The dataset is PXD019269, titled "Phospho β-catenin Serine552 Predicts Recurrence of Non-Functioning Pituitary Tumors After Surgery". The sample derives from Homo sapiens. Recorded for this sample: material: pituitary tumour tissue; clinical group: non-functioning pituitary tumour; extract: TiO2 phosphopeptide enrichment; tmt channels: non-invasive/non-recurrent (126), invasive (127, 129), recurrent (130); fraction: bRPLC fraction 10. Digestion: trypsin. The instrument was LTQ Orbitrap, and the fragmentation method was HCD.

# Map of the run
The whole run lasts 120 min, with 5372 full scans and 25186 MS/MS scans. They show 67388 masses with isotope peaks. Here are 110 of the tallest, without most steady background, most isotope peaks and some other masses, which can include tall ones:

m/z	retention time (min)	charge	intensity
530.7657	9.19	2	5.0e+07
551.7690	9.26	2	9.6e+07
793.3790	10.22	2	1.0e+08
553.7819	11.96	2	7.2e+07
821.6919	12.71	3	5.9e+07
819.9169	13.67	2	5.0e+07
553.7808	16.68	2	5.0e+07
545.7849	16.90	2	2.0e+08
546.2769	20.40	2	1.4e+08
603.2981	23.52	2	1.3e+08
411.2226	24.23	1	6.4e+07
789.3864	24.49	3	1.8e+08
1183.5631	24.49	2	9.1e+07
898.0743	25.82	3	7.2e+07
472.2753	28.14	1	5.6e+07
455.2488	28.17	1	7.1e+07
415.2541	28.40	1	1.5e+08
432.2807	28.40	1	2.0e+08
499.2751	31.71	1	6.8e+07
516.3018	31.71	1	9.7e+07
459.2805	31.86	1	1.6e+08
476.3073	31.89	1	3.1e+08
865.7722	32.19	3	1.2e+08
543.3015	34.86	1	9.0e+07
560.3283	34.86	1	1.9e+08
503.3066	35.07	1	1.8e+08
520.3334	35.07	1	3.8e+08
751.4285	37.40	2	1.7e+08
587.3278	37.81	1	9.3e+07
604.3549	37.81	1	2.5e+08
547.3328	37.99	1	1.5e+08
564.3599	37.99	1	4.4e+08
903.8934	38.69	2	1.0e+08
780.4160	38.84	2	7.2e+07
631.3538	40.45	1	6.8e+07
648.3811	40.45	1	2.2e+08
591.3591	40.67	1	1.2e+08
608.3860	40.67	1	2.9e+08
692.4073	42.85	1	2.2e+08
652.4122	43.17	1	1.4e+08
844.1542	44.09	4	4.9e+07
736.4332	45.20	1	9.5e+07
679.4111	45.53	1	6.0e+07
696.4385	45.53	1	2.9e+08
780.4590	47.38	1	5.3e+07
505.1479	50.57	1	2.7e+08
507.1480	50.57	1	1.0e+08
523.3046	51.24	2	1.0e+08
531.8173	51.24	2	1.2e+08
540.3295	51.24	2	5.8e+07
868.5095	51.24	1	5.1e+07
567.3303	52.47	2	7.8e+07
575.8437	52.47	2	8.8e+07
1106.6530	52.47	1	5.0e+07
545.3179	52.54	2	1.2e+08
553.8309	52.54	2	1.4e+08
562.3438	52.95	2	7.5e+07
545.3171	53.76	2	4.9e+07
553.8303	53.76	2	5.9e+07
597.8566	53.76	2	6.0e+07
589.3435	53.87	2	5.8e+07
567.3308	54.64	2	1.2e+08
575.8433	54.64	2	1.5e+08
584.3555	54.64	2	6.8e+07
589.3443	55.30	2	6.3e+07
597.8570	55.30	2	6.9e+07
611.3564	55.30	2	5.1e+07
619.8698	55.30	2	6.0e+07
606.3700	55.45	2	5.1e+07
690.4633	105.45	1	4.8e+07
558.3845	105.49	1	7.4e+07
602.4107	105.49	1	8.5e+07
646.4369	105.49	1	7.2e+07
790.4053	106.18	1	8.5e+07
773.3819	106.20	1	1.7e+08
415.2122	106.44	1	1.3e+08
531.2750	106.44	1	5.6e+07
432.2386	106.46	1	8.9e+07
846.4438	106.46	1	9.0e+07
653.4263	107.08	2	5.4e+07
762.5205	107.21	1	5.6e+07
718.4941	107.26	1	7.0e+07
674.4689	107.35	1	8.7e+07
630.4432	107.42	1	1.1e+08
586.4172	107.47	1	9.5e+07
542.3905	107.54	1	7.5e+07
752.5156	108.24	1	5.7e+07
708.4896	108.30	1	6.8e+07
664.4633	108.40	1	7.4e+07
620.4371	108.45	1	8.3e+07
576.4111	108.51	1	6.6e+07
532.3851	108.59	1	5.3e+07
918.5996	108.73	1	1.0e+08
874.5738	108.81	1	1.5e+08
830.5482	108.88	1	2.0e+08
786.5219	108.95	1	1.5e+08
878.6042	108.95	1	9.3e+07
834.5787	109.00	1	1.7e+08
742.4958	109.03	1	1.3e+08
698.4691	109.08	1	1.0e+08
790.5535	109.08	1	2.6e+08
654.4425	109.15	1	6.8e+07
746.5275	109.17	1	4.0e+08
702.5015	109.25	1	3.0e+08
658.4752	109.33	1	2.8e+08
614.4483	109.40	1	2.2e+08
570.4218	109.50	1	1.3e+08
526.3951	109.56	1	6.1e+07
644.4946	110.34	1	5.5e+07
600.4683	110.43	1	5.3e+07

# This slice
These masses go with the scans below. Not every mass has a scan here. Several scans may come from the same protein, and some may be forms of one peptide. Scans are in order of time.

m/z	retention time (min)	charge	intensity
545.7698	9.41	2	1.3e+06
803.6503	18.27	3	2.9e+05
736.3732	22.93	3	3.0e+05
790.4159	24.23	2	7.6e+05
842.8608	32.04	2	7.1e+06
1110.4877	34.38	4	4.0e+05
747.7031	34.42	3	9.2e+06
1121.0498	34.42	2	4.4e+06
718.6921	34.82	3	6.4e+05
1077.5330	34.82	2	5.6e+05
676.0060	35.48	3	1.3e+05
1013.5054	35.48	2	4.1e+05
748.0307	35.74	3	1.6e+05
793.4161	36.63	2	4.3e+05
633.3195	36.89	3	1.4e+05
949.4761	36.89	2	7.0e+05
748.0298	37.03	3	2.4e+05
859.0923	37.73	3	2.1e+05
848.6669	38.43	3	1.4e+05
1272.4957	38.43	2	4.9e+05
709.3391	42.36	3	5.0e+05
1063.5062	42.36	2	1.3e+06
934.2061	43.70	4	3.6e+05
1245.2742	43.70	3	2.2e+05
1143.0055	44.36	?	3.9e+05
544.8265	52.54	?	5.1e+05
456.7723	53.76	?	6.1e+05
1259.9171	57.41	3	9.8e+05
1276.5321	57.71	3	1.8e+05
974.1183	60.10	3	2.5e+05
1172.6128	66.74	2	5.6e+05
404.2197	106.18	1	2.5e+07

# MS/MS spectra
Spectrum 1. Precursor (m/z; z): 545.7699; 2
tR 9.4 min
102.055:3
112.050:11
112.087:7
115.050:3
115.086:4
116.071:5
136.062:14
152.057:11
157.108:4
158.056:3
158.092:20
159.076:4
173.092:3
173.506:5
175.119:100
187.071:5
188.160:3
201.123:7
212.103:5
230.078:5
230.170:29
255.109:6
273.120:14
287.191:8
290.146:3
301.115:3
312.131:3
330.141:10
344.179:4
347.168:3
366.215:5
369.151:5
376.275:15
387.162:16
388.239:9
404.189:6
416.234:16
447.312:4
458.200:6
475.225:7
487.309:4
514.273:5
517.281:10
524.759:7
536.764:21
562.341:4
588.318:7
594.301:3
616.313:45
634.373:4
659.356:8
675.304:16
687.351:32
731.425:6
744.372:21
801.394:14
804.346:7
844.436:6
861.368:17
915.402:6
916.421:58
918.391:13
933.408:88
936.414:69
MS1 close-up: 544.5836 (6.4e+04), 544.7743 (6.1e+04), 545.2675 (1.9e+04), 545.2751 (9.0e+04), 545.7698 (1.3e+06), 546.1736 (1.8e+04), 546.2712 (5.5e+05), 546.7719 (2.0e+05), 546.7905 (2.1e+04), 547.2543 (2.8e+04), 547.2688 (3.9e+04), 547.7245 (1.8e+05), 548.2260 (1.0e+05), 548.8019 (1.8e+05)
Likeliest peptide: (tmt)-GEEAAGGDR (prob. 0.99)
Peak labels:
- 175.119: y1+
- 290.146: y2+
- 347.168: y3+
- 404.189: y4+
- 475.225: y5+
- 675.304: y7+
- 804.346: y8+
- 287.191: b1+
- 416.234: b2+
- 616.313: b4+
- 687.351: b5+
- 744.372: b6+
- 801.394: b7+
- 916.421: b8+
- 157.108: y1-H2O+
- 158.092: y1-NH3+
- 273.120: y2-NH3+
- 330.141: y3-NH3+
- 387.162: y4-NH3+
- 458.200: y5-NH3+
- 388.239: a2+
- 517.281: a3+
- 588.318: a4+
- 659.356: a5+
- 536.764: precursor-H2O++
- 115.050: GG internal
- 230.078: GGD internal
- 301.115: AGGD internal
- 102.055: imm. E
- 112.087: imm. R-NH3
- 230.170: tag ion

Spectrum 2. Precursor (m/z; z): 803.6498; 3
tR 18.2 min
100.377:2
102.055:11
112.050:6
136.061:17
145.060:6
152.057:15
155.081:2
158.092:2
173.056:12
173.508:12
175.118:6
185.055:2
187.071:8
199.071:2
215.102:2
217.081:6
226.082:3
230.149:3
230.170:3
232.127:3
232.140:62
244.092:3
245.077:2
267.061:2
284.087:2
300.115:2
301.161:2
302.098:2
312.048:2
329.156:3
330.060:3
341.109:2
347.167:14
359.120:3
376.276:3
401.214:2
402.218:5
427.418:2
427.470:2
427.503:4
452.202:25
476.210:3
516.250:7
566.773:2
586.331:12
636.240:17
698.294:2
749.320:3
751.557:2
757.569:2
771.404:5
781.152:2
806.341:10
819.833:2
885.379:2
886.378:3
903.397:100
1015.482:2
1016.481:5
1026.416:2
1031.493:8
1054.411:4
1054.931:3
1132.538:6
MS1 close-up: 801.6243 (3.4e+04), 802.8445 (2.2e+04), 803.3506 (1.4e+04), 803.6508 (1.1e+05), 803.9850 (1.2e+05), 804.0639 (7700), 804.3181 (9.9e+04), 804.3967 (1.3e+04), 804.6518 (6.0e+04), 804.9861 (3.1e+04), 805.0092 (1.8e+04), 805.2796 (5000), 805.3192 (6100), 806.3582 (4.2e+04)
Likeliest peptide: none found

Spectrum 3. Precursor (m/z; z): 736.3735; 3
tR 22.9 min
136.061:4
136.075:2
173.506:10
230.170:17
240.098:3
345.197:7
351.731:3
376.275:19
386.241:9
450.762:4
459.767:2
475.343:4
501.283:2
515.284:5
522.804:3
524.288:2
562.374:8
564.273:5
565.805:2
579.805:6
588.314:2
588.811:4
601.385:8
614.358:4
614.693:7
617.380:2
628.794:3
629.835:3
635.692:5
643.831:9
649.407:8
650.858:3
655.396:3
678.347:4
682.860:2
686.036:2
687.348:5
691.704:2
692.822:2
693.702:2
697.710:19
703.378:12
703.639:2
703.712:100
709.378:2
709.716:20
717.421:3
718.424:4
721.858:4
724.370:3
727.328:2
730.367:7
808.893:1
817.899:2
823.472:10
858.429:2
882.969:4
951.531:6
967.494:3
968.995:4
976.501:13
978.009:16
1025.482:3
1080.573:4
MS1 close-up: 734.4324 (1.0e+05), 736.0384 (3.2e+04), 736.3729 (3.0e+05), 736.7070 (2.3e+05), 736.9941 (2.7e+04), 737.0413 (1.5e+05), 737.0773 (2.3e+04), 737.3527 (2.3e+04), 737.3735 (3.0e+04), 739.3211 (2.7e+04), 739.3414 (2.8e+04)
Likeliest peptide: (tmt)-DK(tmt)S(ph)EEEQSSSSVK(tmt) (prob. 0.99)
Peak labels:
- 376.275: y1+
- 475.343: y2+
- 562.374: y3+
- 649.407: y4+
- 823.472: y6+
- 951.531: y7+
- 1080.573: y8+
- 345.197: b1+
- 351.731: b2++
- 564.273: b5++
- 628.794: b6++
- 692.822: b7++
- 718.424: y5-H2O+
- 882.969: y12-H3PO4++
- 386.241: b3-H3PO4++
- 450.762: b4-H3PO4++
- 515.284: b5-H3PO4++
- 579.805: b6-H3PO4++
- 643.831: b7-H3PO4++
- 687.348: b8-H3PO4++
- 727.328: b8-H2O++
- 817.899: b11-H3PO4++
- 703.712: precursor-H3PO4+++
- 730.367: precursor-H2O+++
- 230.170: tag ion

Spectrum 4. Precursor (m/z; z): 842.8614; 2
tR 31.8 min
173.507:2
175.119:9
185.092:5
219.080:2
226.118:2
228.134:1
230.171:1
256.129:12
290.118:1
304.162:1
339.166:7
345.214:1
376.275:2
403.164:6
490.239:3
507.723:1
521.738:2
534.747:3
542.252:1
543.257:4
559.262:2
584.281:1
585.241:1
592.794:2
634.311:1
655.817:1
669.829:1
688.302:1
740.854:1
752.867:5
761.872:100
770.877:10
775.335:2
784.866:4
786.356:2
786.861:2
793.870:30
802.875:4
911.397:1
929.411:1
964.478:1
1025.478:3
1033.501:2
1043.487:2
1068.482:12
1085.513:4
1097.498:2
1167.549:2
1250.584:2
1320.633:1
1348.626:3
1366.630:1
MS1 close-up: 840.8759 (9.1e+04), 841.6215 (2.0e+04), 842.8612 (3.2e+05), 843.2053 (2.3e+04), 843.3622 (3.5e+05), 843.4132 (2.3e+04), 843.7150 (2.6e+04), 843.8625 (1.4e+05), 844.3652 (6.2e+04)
Likeliest peptide: (ac)-AAAM(ox)VPGRSES(ph)WER (prob. 0.90) or (ac)-AAAM(ox)VPGRS(ph)ESWER (prob. 0.10)
Peak labels, taking the likeliest candidate:
- 175.119: y1+
- 304.162: y2+
- 490.239: y3+
- 185.092: b2+
- 256.129: b3+
- 403.164: b4+
- 559.262: y4-H3PO4+
- 688.302: y5-H3PO4+
- 775.335: y6-H3PO4+
- 1085.513: y9-H3PO4+
- 543.257: y9-H3PO4++
- 592.794: y10-H3PO4++
- 339.166: b4-CH4SO+
- 964.478: b10-CH4SO+
- 1097.498: b11-H3PO4+
- 228.134: a3+
- 793.870: precursor-H3PO4++
- 290.118: AAM(ox) internal

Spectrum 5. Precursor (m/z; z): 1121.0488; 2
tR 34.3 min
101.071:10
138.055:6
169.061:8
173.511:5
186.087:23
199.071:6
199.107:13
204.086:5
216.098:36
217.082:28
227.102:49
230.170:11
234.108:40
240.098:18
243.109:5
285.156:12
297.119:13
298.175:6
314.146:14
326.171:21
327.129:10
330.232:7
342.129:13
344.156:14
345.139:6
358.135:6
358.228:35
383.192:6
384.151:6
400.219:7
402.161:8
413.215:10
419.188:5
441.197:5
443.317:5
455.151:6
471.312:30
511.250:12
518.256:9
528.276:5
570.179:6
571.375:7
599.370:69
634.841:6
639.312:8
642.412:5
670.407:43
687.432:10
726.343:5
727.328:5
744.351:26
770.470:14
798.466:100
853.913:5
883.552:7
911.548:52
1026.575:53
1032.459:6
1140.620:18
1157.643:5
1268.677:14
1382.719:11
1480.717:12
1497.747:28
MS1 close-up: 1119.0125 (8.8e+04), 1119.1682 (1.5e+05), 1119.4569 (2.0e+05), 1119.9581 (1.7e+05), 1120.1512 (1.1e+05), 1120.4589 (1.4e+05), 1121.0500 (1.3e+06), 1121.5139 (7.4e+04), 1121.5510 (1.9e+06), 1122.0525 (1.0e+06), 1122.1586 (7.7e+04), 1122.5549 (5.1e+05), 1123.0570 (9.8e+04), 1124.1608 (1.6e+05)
Likeliest peptide: (tmt)-QLQAQIDNQNDPEVGQQS (prob. 0.99)
Peak labels:
- 234.108: y2+
- 419.188: y4+
- 518.256: y5+
- 744.351: y7+
- 358.228: b1+
- 471.312: b2+
- 599.370: b3+
- 670.407: b4+
- 798.466: b5+
- 911.548: b6+
- 1026.575: b7+
- 1140.620: b8+
- 1268.677: b9+
- 1382.719: b10+
- 1497.747: b11+
- 216.098: y2-H2O+
- 217.082: y2-NH3+
- 344.156: y3-H2O+
- 345.139: y3-NH3+
- 402.161: y4-NH3+
- 726.343: y7-H2O+
- 727.328: y7-NH3+
- 1480.717: b11-NH3+
- 330.232: a1+
- 443.317: a2+
- 571.375: a3+
- 642.412: a4+
- 770.470: a5+
- 883.552: a6+
- 186.087: GQ internal
- 199.107: PE-CO internal
- 227.102: PE internal
- 243.109: NQ internal
- 285.156: VGQ internal
- 314.146: GQQ internal
- 326.171: PEV internal
- 327.129: NDP internal
- 342.129: DPE internal
- 358.135: DNQ internal
- 383.192: PEVG internal
- 413.215: VGQQ internal
- 441.197: DPEV internal
- 511.250: PEVGQ internal
- 639.312: PEVGQQ internal
- 101.071: imm. Q
- 230.170: tag ion

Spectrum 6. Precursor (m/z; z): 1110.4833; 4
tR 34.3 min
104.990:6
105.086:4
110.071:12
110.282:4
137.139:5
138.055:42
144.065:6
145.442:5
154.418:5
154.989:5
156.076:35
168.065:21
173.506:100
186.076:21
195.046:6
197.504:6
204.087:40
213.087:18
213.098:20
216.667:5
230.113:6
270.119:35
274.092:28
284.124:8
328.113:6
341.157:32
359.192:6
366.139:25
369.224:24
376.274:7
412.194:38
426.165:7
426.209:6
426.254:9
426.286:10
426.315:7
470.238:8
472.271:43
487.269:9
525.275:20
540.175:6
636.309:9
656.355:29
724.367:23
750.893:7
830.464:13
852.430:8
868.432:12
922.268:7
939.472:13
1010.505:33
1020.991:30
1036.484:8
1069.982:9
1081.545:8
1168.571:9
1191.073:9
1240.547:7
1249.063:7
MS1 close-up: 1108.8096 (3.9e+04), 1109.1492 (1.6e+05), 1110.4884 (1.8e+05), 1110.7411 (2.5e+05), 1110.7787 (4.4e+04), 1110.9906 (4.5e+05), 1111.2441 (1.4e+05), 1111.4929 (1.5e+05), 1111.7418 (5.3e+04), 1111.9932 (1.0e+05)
Likeliest peptide: (tmt)-NQPSPDAAASQTQTS(ph)PAHPSVDPC(cam)TEESEEQQAQLAAGGH isolated at M+1 (prob. 0.35) or (tmt)-NQPSPDAAASQT(ph)QTSPAHPSVDPC(cam)TEESEEQ(deam)QAQLAAGGH (prob. 0.15) or (tmt)-NQPSPDAAASQTQTSPAHPS(ph)VDPC(cam)TEESEEQQAQLAAGGH isolated at M+1 (prob. 0.10) or (tmt)-NQPSPDAAASQT(ph)Q(deam)TSPAHPSVDPC(cam)TEESEEQQAQLAAGGH (prob. 0.05)
Peak labels, taking the likeliest candidate:
- 156.076: y1+
- 213.098: y2+
- 270.119: y3+
- 341.157: y4+
- 412.194: y5+
- 525.275: y6+
- 724.367: y8+
- 852.430: y9+
- 472.271: b2+
- 656.355: b4+
- 868.432: b6+
- 939.472: b7+
- 1010.505: b8+
- 1081.545: b9+
- 1168.571: b10+
- 1249.063: b22++
- 636.309: y7-NH3+
- 1240.547: b22-NH3++
- 213.087: PD internal
- 230.113: QT internal
- 284.124: PDA internal
- 110.071: imm. H

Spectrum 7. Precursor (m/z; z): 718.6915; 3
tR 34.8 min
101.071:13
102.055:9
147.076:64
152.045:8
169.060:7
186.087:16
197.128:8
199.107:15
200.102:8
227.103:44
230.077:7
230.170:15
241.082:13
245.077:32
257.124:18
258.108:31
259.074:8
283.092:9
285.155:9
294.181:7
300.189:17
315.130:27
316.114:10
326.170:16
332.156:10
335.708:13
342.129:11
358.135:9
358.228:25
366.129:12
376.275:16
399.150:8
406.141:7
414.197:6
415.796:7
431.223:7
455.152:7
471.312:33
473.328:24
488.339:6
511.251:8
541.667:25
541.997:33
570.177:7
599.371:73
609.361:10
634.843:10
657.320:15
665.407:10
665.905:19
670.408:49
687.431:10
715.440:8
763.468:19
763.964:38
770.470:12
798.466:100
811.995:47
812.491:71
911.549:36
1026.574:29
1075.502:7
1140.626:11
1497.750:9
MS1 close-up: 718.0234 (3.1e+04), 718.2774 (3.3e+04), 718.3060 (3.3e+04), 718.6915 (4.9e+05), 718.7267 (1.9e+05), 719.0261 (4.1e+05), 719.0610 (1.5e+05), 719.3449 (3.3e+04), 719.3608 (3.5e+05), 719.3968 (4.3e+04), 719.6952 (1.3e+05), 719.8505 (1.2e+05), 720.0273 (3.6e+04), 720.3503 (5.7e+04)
Compared with scan 5, the neutral mass is about 87.03 Da lighter. Recurring here: that scan's b2+, b3+, b4+, b5+, b6+, b7+, b8+ and b11+. Shifted by that mass: scan 5's y2+ to 147.076 (y1+ here), y4+ to 332.156 (y3+ here), y5+ to 431.223 (y4+ here), y7+ to 657.320 (y6+ here).
Likeliest peptide: (tmt)-QLQAQIDNQNDPEVGQQ (prob. 0.99)
Peak labels:
- 147.076: y1+
- 332.156: y3+
- 431.223: y4+
- 657.320: y6+
- 358.228: b1+
- 471.312: b2+
- 599.371: b3+
- 670.408: b4+
- 798.466: b5+
- 911.549: b6+
- 1026.574: b7+
- 1140.626: b8+
- 1497.750: b11+
- 257.124: y2-H2O+
- 258.108: y2-NH3+
- 315.130: y3-NH3+
- 414.197: y4-NH3+
- 770.470: a5+
- 186.087: GQ internal
- 199.107: PE-CO internal
- 200.102: QA internal
- 227.103: PE internal
- 230.077: DN internal
- 285.155: VGQ internal
- 326.170: PEV internal
- 342.129: DPE internal
- 358.135: DNQ internal
- 511.251: PEVGQ internal
- 101.071: imm. Q
- 102.055: imm. E
- 230.170: tag ion

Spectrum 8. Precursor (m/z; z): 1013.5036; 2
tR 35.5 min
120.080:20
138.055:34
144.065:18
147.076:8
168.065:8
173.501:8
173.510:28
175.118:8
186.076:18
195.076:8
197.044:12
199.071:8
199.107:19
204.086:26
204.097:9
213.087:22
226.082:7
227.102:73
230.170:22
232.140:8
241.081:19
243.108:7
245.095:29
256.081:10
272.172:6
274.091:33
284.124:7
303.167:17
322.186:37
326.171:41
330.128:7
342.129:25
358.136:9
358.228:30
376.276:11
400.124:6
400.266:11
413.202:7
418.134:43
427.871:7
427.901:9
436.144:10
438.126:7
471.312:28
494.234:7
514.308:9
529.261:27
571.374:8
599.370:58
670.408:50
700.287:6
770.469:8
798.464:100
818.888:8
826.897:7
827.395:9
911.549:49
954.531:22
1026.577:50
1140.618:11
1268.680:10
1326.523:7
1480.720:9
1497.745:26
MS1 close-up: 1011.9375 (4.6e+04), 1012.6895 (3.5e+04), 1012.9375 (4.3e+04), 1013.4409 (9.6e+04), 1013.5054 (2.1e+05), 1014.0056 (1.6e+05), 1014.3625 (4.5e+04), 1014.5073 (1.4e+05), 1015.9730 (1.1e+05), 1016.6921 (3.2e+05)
Against scan 7, this peptide measures about 128.06 Da lighter. Shared peaks include that scan's b3+, b4+, b5+, b6+, b7+, b8+, b11+ and y1+. Moved by the same mass: that scan's y3+ to 204.097 (y2+ here), y4+ to 303.167 (y3+ here), y6+ to 529.261 (y5+ here).
Likeliest peptide: (tmt)-QLQAQIDNQNDPEVGQ (prob. 0.99)
Peak labels:
- 147.076: y1+
- 204.097: y2+
- 303.167: y3+
- 529.261: y5+
- 358.228: b1+
- 471.312: b2+
- 599.370: b3+
- 670.408: b4+
- 798.464: b5+
- 911.549: b6+
- 1026.577: b7+
- 1140.618: b8+
- 1268.680: b9+
- 1497.745: b11+
- 1480.720: b11-NH3+
- 571.374: a3+
- 770.469: a5+
- 326.171: PEV internal
- 342.129: DPE internal
- 358.136: DNQ internal
- 230.170: tag ion

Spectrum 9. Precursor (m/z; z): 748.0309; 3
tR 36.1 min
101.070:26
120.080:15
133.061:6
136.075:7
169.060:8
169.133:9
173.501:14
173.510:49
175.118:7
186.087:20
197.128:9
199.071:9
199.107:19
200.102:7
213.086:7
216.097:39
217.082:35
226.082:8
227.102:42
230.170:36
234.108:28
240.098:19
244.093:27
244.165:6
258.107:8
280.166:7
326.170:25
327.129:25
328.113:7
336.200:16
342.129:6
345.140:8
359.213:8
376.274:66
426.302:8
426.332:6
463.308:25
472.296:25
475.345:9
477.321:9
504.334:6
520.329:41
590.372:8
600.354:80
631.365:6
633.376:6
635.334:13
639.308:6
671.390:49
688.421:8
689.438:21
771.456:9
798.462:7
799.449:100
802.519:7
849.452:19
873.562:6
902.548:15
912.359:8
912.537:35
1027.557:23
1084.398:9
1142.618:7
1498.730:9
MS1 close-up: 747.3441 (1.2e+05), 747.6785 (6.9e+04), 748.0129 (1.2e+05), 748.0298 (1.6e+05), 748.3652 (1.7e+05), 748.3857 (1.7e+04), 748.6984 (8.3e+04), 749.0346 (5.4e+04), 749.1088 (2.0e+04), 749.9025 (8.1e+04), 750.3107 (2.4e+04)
Relative to scan 5, this peptide measures about 0.99 Da heavier. Recurring here: scan 5's y2+. Moved by the same mass: scan 5's b1+ to 359.213, b2+ to 472.296, b3+ to 600.354, b4+ to 671.390, b5+ to 799.449.
Likeliest peptide: (tmt)-Q(deam)LQAQIDNQNDPEVGQQS (prob. 0.99)
Peak labels:
- 234.108: y2+
- 359.213: b1+
- 472.296: b2+
- 600.354: b3+
- 671.390: b4+
- 799.449: b5+
- 912.537: b6+
- 1027.557: b7+
- 1498.730: b11+
- 216.097: y2-H2O+
- 217.082: y2-NH3+
- 345.140: y3-NH3+
- 771.456: a5+
- 326.170: PEV internal
- 327.129: NDP internal
- 342.129: DPE internal
- 639.308: PEVGQQ internal
- 101.070: imm. Q
- 230.170: tag ion

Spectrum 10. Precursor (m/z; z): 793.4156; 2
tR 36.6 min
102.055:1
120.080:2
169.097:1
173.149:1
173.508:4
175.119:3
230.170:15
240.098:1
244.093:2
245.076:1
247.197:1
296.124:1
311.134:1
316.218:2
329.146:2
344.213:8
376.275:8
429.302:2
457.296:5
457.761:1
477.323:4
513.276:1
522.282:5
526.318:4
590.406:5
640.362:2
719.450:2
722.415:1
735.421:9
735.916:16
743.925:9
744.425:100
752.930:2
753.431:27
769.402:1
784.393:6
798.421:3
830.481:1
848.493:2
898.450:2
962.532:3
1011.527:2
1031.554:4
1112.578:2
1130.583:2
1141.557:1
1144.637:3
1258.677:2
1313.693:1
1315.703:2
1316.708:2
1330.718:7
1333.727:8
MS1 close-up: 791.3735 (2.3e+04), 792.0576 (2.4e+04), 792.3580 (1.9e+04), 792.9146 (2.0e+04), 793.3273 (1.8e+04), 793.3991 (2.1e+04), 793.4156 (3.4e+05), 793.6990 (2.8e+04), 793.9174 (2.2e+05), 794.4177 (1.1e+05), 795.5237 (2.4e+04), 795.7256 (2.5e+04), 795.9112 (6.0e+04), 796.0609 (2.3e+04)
Likeliest peptide: (tmt)-NLS(ph)NEELTK(tmt) (prob. 0.99)
Peak labels:
- 376.275: y1+
- 477.323: y2+
- 590.406: y3+
- 719.450: y4+
- 848.493: y5+
- 962.532: y6+
- 344.213: b1+
- 457.296: b2+
- 830.481: y5-H2O+
- 1031.554: y7-H3PO4+
- 1144.637: y8-H3PO4+
- 526.318: b3-H3PO4+
- 640.362: b4-H3PO4+
- 769.402: b5-H3PO4+
- 898.450: b6-H3PO4+
- 1011.527: b7-H3PO4+
- 1112.578: b8-H3PO4+
- 316.218: a1+
- 429.302: a2+
- 744.425: precursor-H3PO4++
- 244.093: NE internal
- 102.055: imm. E
- 230.170: tag ion

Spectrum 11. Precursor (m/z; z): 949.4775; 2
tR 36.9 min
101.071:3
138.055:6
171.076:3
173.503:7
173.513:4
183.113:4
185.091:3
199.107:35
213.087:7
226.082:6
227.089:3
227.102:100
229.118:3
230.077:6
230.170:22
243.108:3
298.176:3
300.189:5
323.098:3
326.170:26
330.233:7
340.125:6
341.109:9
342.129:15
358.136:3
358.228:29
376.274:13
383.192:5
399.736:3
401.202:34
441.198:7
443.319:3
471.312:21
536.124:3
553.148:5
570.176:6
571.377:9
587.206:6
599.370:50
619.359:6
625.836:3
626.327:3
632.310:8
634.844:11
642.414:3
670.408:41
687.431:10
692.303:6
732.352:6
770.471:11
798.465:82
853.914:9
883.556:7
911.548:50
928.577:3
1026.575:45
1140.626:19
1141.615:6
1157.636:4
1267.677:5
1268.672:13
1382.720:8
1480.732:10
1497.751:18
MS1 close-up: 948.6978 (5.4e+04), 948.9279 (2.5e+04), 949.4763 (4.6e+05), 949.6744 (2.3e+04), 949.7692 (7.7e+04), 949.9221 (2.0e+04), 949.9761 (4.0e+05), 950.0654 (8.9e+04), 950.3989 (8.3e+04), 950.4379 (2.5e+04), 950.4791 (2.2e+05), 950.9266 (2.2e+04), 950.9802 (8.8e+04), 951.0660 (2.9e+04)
Compared with scan 8, the neutral mass is about 128.05 Da lighter. The peaks in common include scan 8's b3+, b4+, b5+, b6+, b7+, b8+, b9+ and b11+. Shifted by that mass: scan 8's y5+ to 401.202 (y4+ here).
Likeliest peptide: (tmt)-QLQAQIDNQNDPEVG (prob. 0.99)
Peak labels:
- 401.202: y4+
- 358.228: b1+
- 471.312: b2+
- 599.370: b3+
- 670.408: b4+
- 798.465: b5+
- 911.548: b6+
- 1026.575: b7+
- 1140.626: b8+
- 1268.672: b9+
- 1382.720: b10+
- 1497.751: b11+
- 383.192: y4-H2O+
- 1480.732: b11-NH3+
- 330.233: a1+
- 443.319: a2+
- 571.377: a3+
- 642.414: a4+
- 770.471: a5+
- 883.556: a6+
- 185.091: DP-CO internal
- 199.107: PE-CO internal
- 213.087: DP internal
- 227.102: PE internal
- 229.118: ID internal
- 230.077: DN internal
- 243.108: NQ internal
- 326.170: PEV internal
- 342.129: DPE internal
- 358.136: DNQ internal
- 441.198: DPEV internal
- 101.071: imm. Q
- 230.170: tag ion

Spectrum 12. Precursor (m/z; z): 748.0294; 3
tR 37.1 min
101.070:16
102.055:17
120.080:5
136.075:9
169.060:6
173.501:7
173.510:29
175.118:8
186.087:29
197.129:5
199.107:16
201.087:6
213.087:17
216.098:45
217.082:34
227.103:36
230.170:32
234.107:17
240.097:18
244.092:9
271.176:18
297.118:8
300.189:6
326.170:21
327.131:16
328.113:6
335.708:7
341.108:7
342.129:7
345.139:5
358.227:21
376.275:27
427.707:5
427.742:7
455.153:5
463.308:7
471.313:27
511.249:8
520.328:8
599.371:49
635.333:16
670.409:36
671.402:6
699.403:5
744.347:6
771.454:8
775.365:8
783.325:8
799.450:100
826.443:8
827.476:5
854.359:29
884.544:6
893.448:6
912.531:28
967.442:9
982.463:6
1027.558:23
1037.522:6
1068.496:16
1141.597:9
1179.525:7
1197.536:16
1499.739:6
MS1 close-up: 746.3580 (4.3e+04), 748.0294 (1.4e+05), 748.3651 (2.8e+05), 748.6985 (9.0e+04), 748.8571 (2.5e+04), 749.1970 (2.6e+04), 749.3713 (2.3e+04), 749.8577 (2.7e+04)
The same precursor as scan 9. A modification may sit on another residue here, which would move the fragments between the two sites. Recurring here: scan 9's b5+, b6+, b7+ and y2+.
Likeliest peptide: (tmt)-QLQAQ(deam)IDNQNDPEVGQQS (prob. 0.99)
Peak labels:
- 234.107: y2+
- 744.347: y7+
- 358.227: b1+
- 471.313: b2+
- 599.371: b3+
- 670.409: b4+
- 799.450: b5+
- 912.531: b6+
- 1027.558: b7+
- 1141.597: b8+
- 216.098: y2-H2O+
- 217.082: y2-NH3+
- 345.139: y3-NH3+
- 771.454: a5+
- 186.087: GQ internal
- 199.107: PE-CO internal
- 201.087: AQ(deam) internal
- 213.087: DP internal
- 227.103: PE internal
- 326.170: PEV internal
- 327.131: NDP internal
- 342.129: DPE internal
- 511.249: PEVGQ internal
- 101.070: imm. Q
- 102.055: imm. E
- 230.170: tag ion

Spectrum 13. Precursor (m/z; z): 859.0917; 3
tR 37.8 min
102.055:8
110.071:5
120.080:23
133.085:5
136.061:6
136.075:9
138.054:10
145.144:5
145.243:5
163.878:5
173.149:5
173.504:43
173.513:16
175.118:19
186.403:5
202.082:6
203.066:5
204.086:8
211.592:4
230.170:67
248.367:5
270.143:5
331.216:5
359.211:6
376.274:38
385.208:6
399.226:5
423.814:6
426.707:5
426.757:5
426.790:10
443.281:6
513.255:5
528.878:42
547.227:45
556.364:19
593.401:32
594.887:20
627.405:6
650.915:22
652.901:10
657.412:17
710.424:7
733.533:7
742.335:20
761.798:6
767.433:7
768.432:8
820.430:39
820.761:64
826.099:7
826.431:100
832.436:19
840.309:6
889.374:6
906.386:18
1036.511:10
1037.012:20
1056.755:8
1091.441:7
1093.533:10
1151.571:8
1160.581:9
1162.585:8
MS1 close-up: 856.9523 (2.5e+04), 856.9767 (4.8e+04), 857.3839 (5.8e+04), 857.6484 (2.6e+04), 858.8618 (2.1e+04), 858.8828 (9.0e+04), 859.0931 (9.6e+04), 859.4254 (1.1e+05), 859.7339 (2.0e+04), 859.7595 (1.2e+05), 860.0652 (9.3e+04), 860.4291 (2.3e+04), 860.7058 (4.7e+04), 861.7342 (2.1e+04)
Likeliest peptide: (tmt)-ESESEDS(ph)SDDEPLIK(tmt)K(tmt) (prob. 0.50) or (tmt)-ESESEDSS(ph)DDEPLIK(tmt)K(tmt) (prob. 0.40) or (tmt)-ES(ph)ESEDSSDDEPLIK(tmt)K(tmt) (prob. 0.10)
Peak labels, taking the likeliest candidate:
- 376.274: y1+
- 733.533: y2+
- 423.814: y3++
- 1056.755: y5+
- 528.878: y5++
- 593.401: y6++
- 650.915: y7++
- 359.211: b1+
- 906.386: b6+
- 331.216: a1+
- 826.431: precursor-H3PO4+++
- 102.055: imm. E
- 230.170: tag ion

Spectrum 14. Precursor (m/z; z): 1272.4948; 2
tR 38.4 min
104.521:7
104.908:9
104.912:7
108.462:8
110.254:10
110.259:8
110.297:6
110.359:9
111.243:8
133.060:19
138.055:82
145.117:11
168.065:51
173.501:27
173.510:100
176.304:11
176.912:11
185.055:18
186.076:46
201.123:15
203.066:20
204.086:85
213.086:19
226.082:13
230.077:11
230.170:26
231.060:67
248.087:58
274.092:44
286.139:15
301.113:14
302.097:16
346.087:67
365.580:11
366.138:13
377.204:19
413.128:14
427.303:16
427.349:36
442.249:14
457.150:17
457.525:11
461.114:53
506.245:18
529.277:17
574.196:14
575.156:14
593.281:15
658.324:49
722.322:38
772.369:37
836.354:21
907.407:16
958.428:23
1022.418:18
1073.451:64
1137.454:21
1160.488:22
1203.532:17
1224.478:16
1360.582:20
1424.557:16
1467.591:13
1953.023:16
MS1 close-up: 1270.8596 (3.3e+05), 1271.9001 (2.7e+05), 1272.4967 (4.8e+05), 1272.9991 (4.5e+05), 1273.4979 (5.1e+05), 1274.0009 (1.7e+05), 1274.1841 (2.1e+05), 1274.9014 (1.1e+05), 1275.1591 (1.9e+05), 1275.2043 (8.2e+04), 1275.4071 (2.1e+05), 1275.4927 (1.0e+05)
Likeliest peptide: (tmt)-M(ox)ESEGGADDSAEEGDLLDDDDN (prob. 0.99)
Peak labels:
- 133.060: y1+
- 248.087: y2+
- 377.204: b1+
- 506.245: b2+
- 593.281: b3+
- 722.322: b4+
- 836.354: b6+
- 907.407: b7+
- 1022.418: b8+
- 1137.454: b9+
- 1224.478: b10+
- 1424.557: b12+
- 230.077: y2-H2O+
- 231.060: y2-NH3+
- 346.087: y3-NH3+
- 461.114: y4-NH3+
- 575.156: y5-H2O+
- 442.249: b2-CH4SO+
- 529.277: b3-CH4SO+
- 658.324: b4-CH4SO+
- 772.369: b6-CH4SO+
- 958.428: b8-CH4SO+
- 1073.451: b9-CH4SO+
- 1160.488: b10-CH4SO+
- 286.139: GDL internal
- 301.113: GGAD internal
- 302.097: ADD internal
- 230.170: tag ion

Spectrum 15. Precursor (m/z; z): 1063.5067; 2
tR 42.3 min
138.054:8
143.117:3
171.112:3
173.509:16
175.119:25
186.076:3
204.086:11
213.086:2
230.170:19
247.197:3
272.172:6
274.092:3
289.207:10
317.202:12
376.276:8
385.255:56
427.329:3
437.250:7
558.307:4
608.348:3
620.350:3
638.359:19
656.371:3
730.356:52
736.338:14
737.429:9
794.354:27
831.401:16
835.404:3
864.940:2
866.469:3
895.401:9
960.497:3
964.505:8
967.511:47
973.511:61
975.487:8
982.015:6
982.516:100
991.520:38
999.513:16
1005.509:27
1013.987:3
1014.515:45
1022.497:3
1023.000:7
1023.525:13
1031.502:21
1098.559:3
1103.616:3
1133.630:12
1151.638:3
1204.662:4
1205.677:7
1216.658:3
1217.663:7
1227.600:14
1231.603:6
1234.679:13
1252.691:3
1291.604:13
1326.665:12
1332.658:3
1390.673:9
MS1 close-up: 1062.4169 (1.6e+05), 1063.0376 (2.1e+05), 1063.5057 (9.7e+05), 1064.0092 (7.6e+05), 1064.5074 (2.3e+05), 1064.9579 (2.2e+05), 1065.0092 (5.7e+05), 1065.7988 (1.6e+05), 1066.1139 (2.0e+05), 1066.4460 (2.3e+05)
Likeliest peptide: (tmt)-SM(ox)GTGDTPGLEVPSS(ph)PLR (prob. 0.85)
Peak labels:
- 175.119: y1+
- 385.255: y3+
- 736.338: y6+
- 835.404: y7+
- 1231.603: y11+
- 1332.658: y12+
- 317.202: b1+
- 794.354: b6+
- 895.401: b7+
- 1291.604: b11+
- 1390.673: b12+
- 638.359: y6-H3PO4+
- 737.429: y7-H3PO4+
- 866.469: y8-H3PO4+
- 1133.630: y11-H3PO4+
- 1234.679: y12-H3PO4+
- 558.307: b4-CH4SO+
- 730.356: b6-CH4SO+
- 831.401: b7-CH4SO+
- 1098.559: b10-CH4SO+
- 1227.600: b11-CH4SO+
- 1326.665: b12-CH4SO+
- 289.207: a1+
- 1014.515: precursor-H3PO4++
- 1031.502: precursor-CH4SO++
- 230.170: tag ion

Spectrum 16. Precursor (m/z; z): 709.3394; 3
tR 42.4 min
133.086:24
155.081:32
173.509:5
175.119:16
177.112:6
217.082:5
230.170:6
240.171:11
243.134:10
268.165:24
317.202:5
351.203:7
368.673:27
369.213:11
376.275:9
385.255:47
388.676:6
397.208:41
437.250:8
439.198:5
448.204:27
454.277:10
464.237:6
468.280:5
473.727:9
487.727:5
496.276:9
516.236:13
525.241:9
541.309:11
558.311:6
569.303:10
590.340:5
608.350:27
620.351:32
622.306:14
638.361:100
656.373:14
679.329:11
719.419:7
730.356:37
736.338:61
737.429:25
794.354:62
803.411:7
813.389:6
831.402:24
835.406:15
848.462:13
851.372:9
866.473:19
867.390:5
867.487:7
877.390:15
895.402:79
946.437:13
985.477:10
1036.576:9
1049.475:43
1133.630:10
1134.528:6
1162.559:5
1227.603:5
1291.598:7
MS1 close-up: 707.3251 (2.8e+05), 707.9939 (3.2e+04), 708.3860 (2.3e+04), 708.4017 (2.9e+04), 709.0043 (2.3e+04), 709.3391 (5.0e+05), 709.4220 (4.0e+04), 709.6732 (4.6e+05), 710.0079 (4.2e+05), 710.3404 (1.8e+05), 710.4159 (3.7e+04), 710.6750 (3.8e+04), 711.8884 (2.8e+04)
The same neutral mass as scan 15, at another charge and at about the same time. Shared peaks include that scan's b1+, b6+, b7+, b11+, y1+, y3+, y6+ and y7+.
Likeliest peptide: (tmt)-SM(ox)GTGDTPGLEVPSS(ph)PLR (prob. 0.98)
Peak labels:
- 175.119: y1+
- 385.255: y3+
- 736.338: y6+
- 368.673: y6++
- 835.406: y7+
- 317.202: b1+
- 464.237: b2+
- 622.306: b4+
- 679.329: b5+
- 794.354: b6+
- 895.402: b7+
- 1049.475: b9+
- 1162.559: b10+
- 1291.598: b11+
- 454.277: y4-H3PO4+
- 541.309: y5-H3PO4+
- 638.361: y6-H3PO4+
- 737.429: y7-H3PO4+
- 866.473: y8-H3PO4+
- 946.437: y8-H2O+
- 473.727: y8-H2O++
- 1036.576: y10-H3PO4+
- 1133.630: y11-H3PO4+
- 558.311: b4-CH4SO+
- 730.356: b6-CH4SO+
- 831.402: b7-CH4SO+
- 877.390: b7-H2O+
- 985.477: b9-CH4SO+
- 1227.603: b11-CH4SO+
- 155.081: PG internal
- 217.082: DT internal
- 243.134: LE internal
- 268.165: PGL internal
- 369.213: TPGL internal
- 397.208: PGLE internal
- 496.276: PGLEV internal
- 230.170: tag ion

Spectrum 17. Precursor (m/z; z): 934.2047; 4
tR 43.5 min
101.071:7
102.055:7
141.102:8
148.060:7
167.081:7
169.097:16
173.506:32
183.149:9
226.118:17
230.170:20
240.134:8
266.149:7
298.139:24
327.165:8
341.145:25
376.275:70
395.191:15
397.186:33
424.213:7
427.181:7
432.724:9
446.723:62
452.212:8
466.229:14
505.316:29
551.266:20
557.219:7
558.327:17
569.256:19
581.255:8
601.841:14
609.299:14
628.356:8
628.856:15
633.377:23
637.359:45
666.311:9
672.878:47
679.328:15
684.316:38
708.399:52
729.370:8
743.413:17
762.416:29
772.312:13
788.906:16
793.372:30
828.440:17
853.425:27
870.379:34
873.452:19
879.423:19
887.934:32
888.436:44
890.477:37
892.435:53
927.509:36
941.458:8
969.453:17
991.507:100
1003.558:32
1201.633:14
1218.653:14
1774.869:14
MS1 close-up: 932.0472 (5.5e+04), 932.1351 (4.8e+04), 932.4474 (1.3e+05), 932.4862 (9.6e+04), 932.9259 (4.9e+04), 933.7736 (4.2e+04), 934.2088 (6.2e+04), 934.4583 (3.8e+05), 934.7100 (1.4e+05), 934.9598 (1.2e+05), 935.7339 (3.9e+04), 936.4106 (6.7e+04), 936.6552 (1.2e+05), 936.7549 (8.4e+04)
Likeliest peptide: (tmt)-SSM(ox)QNVVPIGEGDSVDVPQDSESQLQEQEK(tmt) (prob. 0.90)
Peak labels:
- 376.275: y1+
- 505.316: y2+
- 633.377: y3+
- 762.416: y4+
- 890.477: y5+
- 1003.558: y6+
- 1218.653: y8+
- 1774.869: y13+
- 887.934: y13++
- 551.266: b3+
- 679.328: b4+
- 793.372: b5+
- 892.435: b6+
- 991.507: b7+
- 1201.633: b9+
- 873.452: y5-NH3+
- 879.423: y13-NH3++
- 729.370: b5-CH4SO+
- 828.440: b6-CH4SO+
- 927.509: b7-CH4SO+
- 341.145: PQD internal
- 557.219: PQDSE internal
- 569.256: PIGEGD internal
- 101.071: imm. Q
- 102.055: imm. E
- 230.170: tag ion
- 888.436: y13++ iso1

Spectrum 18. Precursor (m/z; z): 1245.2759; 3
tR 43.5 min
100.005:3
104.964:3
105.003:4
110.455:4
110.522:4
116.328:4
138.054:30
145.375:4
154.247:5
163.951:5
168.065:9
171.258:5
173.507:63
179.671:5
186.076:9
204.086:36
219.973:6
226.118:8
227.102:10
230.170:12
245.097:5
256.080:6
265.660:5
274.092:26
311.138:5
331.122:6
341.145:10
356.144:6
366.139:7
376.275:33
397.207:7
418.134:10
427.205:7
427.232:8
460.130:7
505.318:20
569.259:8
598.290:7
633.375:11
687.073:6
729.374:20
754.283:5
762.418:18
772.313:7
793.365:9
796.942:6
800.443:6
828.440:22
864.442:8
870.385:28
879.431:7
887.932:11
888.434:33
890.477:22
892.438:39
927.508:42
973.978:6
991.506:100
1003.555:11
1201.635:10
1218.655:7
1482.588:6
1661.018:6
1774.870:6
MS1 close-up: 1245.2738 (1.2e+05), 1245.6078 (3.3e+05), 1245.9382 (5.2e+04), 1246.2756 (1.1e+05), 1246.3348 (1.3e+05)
The same neutral mass as scan 17, in a different charge state and at about the same time. The peaks in common include that scan's y2+, y3+, y4+, y5+, y6+, y8+, y13+ and y13++.
Likeliest peptide: (tmt)-SSM(ox)QNVVPIGEGDSVDVPQDSESQLQEQEK(tmt) (prob. 0.90)
Peak labels:
- 376.275: y1+
- 505.318: y2+
- 633.375: y3+
- 762.418: y4+
- 890.477: y5+
- 1003.555: y6+
- 1218.655: y8+
- 1774.870: y13+
- 887.932: y13++
- 793.365: b5+
- 892.438: b6+
- 991.506: b7+
- 1201.635: b9+
- 879.431: y13-NH3++
- 729.374: b5-CH4SO+
- 828.440: b6-CH4SO+
- 927.508: b7-CH4SO+
- 864.442: a6+
- 331.122: QDS internal
- 341.145: PQD internal
- 397.207: PIGE internal
- 569.259: PIGEGD internal
- 230.170: tag ion

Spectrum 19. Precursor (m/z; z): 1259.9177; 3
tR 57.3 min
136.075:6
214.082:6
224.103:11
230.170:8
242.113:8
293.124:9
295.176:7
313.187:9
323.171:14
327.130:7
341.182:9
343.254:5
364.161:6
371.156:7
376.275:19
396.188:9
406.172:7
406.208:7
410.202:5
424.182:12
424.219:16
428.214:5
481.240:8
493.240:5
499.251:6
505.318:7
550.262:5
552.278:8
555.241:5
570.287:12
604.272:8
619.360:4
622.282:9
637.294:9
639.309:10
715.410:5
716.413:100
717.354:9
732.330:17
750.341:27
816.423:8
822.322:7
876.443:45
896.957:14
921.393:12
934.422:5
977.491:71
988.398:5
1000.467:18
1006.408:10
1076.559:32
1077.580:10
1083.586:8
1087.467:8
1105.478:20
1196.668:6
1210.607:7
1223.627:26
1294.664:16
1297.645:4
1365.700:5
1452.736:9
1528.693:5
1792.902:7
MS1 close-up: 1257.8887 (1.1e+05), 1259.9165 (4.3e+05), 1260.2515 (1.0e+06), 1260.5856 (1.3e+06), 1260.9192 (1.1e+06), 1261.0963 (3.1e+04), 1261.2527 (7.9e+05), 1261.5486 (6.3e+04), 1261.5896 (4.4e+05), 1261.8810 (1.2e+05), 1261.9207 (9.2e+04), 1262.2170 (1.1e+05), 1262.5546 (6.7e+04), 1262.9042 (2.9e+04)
Likeliest peptide: (tmt)-IPQDSIAEIYNQC(cam)EEQGM(ox)ESPLPAEDDNAIR (prob. 0.60)
Peak labels:
- 1000.467: y9+
- 1210.607: y11+
- 1297.645: y12+
- 343.254: b1+
- 1083.586: b8+
- 1196.668: b9+
- 136.075: imm. Y
- 230.170: tag ion

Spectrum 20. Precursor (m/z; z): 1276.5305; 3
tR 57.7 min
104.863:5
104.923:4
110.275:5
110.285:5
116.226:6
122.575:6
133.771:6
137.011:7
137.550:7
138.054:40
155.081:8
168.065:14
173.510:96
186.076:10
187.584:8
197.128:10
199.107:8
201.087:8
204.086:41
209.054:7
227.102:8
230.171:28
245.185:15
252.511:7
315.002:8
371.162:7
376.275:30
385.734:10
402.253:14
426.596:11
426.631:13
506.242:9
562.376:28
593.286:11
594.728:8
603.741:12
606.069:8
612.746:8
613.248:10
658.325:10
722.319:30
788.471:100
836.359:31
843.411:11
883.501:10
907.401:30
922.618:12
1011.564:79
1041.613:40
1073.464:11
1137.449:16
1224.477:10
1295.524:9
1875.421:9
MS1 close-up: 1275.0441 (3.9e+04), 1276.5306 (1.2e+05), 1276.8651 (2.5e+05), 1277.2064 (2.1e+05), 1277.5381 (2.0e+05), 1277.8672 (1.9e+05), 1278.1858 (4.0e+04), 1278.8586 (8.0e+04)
Compared with scan 14, this peptide measures about 1283.59 Da heavier. Shared peaks include scan 14's b2+, b3+, b4+, b6+, b7+, b9+ and b10+.
Likeliest peptide: (tmt)-M(ox)ESEGGADDSAEEGDLLDDDDNEDRGDDQLELI (prob. 0.90)
Peak labels:
- 245.185: y2+
- 506.242: b2+
- 593.286: b3+
- 722.319: b4+
- 836.359: b6+
- 907.401: b7+
- 1137.449: b9+
- 1224.477: b10+
- 1295.524: b11+
- 658.325: b4-CH4SO+
- 230.171: tag ion

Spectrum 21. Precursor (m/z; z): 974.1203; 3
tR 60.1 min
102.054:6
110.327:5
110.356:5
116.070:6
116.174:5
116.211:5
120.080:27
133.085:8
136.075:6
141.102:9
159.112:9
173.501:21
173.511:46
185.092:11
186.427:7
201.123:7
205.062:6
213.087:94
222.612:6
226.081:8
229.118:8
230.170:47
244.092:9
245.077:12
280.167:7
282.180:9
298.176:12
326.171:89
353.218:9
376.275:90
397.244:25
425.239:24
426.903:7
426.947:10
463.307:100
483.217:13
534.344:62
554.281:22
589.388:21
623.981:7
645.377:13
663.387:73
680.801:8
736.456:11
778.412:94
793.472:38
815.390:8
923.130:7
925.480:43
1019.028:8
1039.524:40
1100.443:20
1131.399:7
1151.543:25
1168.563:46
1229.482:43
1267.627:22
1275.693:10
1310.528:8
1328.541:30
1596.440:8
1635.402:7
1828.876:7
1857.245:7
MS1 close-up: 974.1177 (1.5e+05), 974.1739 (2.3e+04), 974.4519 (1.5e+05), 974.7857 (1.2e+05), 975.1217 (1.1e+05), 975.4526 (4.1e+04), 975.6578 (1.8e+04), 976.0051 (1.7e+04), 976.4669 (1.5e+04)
Likeliest peptide: APLATGEDDDDEVPDLVENFDEASK(tmt) (prob. 0.99)
Peak labels:
- 376.275: y1+
- 463.307: y2+
- 534.344: y3+
- 663.387: y4+
- 778.412: y5+
- 925.480: y6+
- 1039.524: y7+
- 1168.563: y8+
- 1267.627: y9+
- 282.180: b3+
- 353.218: b4+
- 1100.443: b11+
- 1229.482: b12+
- 1328.541: b13+
- 645.377: y4-H2O+
- 1151.543: y8-NH3+
- 1310.528: b13-H2O+
- 141.102: a2+
- 185.092: PD-CO internal
- 201.123: EV-CO internal
- 213.087: PD internal
- 226.081: EN-H2O internal
- 229.118: EV internal
- 244.092: EN internal
- 245.077: ED internal
- 326.171: EVP internal
- 425.239: VPDL internal
- 554.281: PDLVE internal
- 102.054: imm. E
- 120.080: imm. F
- 230.170: tag ion

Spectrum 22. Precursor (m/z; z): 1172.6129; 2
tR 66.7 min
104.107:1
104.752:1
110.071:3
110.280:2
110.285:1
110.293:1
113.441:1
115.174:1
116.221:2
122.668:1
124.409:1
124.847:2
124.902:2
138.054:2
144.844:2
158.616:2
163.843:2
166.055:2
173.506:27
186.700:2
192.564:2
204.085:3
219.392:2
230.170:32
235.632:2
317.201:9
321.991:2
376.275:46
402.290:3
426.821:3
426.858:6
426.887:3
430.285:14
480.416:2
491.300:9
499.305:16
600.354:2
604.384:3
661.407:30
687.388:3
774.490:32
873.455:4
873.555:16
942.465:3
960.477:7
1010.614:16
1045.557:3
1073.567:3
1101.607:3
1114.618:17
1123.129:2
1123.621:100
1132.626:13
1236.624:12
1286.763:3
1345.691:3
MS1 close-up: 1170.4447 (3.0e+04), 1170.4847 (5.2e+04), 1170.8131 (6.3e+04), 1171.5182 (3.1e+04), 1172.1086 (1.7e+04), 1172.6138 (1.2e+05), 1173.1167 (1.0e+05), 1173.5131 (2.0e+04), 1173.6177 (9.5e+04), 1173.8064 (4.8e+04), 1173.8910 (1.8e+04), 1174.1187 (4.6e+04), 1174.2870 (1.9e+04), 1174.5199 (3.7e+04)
Likeliest peptide: (tmt)-SLS(ph)TSGESLYHVLGLDK(tmt) (prob. 0.70) or (tmt)-SLSTSGES(ph)LYHVLGLDK(tmt) (prob. 0.15) or (tmt)-SLSTS(ph)GESLYHVLGLDK(tmt) (prob. 0.05) or (tmt)-SLST(ph)SGESLYHVLGLDK(tmt) (prob. 0.05)
Peak labels, taking the likeliest candidate:
- 376.275: y1+
- 491.300: y2+
- 604.384: y3+
- 661.407: y4+
- 774.490: y5+
- 873.555: y6+
- 1010.614: y7+
- 1286.763: y9+
- 317.201: b1+
- 430.285: b2+
- 499.305: b3-H3PO4+
- 600.354: b4-H3PO4+
- 687.388: b5-H3PO4+
- 873.455: b7-H3PO4+
- 960.477: b8-H3PO4+
- 1073.567: b9-H3PO4+
- 1236.624: b10-H3PO4+
- 402.290: a2+
- 1123.621: precursor-H3PO4++
- 110.071: imm. H
- 230.170: tag ion

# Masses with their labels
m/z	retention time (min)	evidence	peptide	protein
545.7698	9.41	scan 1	(tmt)-GEEAAGGDR	DNPH1
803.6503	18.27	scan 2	unknown	-
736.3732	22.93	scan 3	(tmt)-DK(tmt)S(ph)EEEQSSSSVK(tmt)	HNRNPC
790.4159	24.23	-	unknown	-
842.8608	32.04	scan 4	(ac)-AAAM(ox)VPGRSES(ph)WER (site uncertain)	DNPH1
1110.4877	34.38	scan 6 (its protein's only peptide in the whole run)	(tmt)-NQPSPDAAASQTQTS(ph)PAHPSVDPC(cam)TEESEEQQAQLAAGGH isolated at M+1 (only a guess)	MFSD6, if the peptide is right (rests on one peptide)
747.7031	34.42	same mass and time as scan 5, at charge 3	(tmt)-QLQAQIDNQNDPEVGQQS	GPRASP2
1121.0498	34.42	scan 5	(tmt)-QLQAQIDNQNDPEVGQQS	GPRASP2
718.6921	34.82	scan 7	(tmt)-QLQAQIDNQNDPEVGQQ	GPRASP2
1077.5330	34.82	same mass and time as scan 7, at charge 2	(tmt)-QLQAQIDNQNDPEVGQQ	GPRASP2
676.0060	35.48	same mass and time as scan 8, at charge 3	(tmt)-QLQAQIDNQNDPEVGQ	GPRASP2
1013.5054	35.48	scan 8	(tmt)-QLQAQIDNQNDPEVGQ	GPRASP2
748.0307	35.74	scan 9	(tmt)-Q(deam)LQAQIDNQNDPEVGQQS	GPRASP2
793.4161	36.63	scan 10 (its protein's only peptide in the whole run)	(tmt)-NLS(ph)NEELTK(tmt)	FCHO2 (rests on one peptide)
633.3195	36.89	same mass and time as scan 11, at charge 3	(tmt)-QLQAQIDNQNDPEVG	GPRASP2
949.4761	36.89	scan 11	(tmt)-QLQAQIDNQNDPEVG	GPRASP2
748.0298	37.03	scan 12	(tmt)-QLQAQ(deam)IDNQNDPEVGQQS	GPRASP2
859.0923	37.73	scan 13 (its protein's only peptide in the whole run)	(tmt)-ESESEDS(ph)SDDEPLIK(tmt)K(tmt) (site uncertain)	DEK (rests on one peptide)
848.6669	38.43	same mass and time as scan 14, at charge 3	(tmt)-M(ox)ESEGGADDSAEEGDLLDDDDN	HNRNPC
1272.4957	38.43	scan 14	(tmt)-M(ox)ESEGGADDSAEEGDLLDDDDN	HNRNPC
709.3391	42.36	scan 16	(tmt)-SM(ox)GTGDTPGLEVPSS(ph)PLR	ZC3HC1
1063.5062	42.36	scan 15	(tmt)-SM(ox)GTGDTPGLEVPSS(ph)PLR	ZC3HC1
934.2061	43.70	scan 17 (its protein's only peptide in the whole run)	(tmt)-SSM(ox)QNVVPIGEGDSVDVPQDSESQLQEQEK(tmt)	PLEKHA6 (rests on one peptide)
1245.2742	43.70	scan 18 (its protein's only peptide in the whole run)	(tmt)-SSM(ox)QNVVPIGEGDSVDVPQDSESQLQEQEK(tmt)	PLEKHA6 (rests on one peptide)
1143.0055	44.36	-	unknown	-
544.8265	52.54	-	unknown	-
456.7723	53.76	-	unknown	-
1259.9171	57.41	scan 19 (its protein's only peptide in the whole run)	(tmt)-IPQDSIAEIYNQC(cam)EEQGM(ox)ESPLPAEDDNAIR (uncertain)	NUP107, if the peptide is right (rests on one peptide)
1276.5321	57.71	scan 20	(tmt)-M(ox)ESEGGADDSAEEGDLLDDDDNEDRGDDQLELI	HNRNPC
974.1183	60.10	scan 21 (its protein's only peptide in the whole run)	APLATGEDDDDEVPDLVENFDEASK(tmt)	BTF3 (rests on one peptide)
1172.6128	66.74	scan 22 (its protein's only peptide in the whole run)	(tmt)-SLS(ph)TSGESLYHVLGLDK(tmt) (site uncertain)	DNAJC5 (rests on one peptide)
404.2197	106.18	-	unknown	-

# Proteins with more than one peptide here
- Scans 1 and 4: 2 peptides of 5-hydroxymethyl-dUMP N-hydrolase (DNPH1, O43598). These scans cover residues 2-15 and 66-74 of its 174 residues.
- Scans 3, 14 and 20: 3 peptides of Heterogeneous nuclear ribonucleoproteins C1/C2 (HNRNPC, P07910). These scans cover residues 231-243 and 251-283 of its 306 residues.
- Scans 5, 7, 8, 9, 11 and 12: 4 peptides of G-protein coupled receptor-associated sorting protein 2 (GPRASP2, Q96D09). These scans cover residues 821-838 of its 838 residues.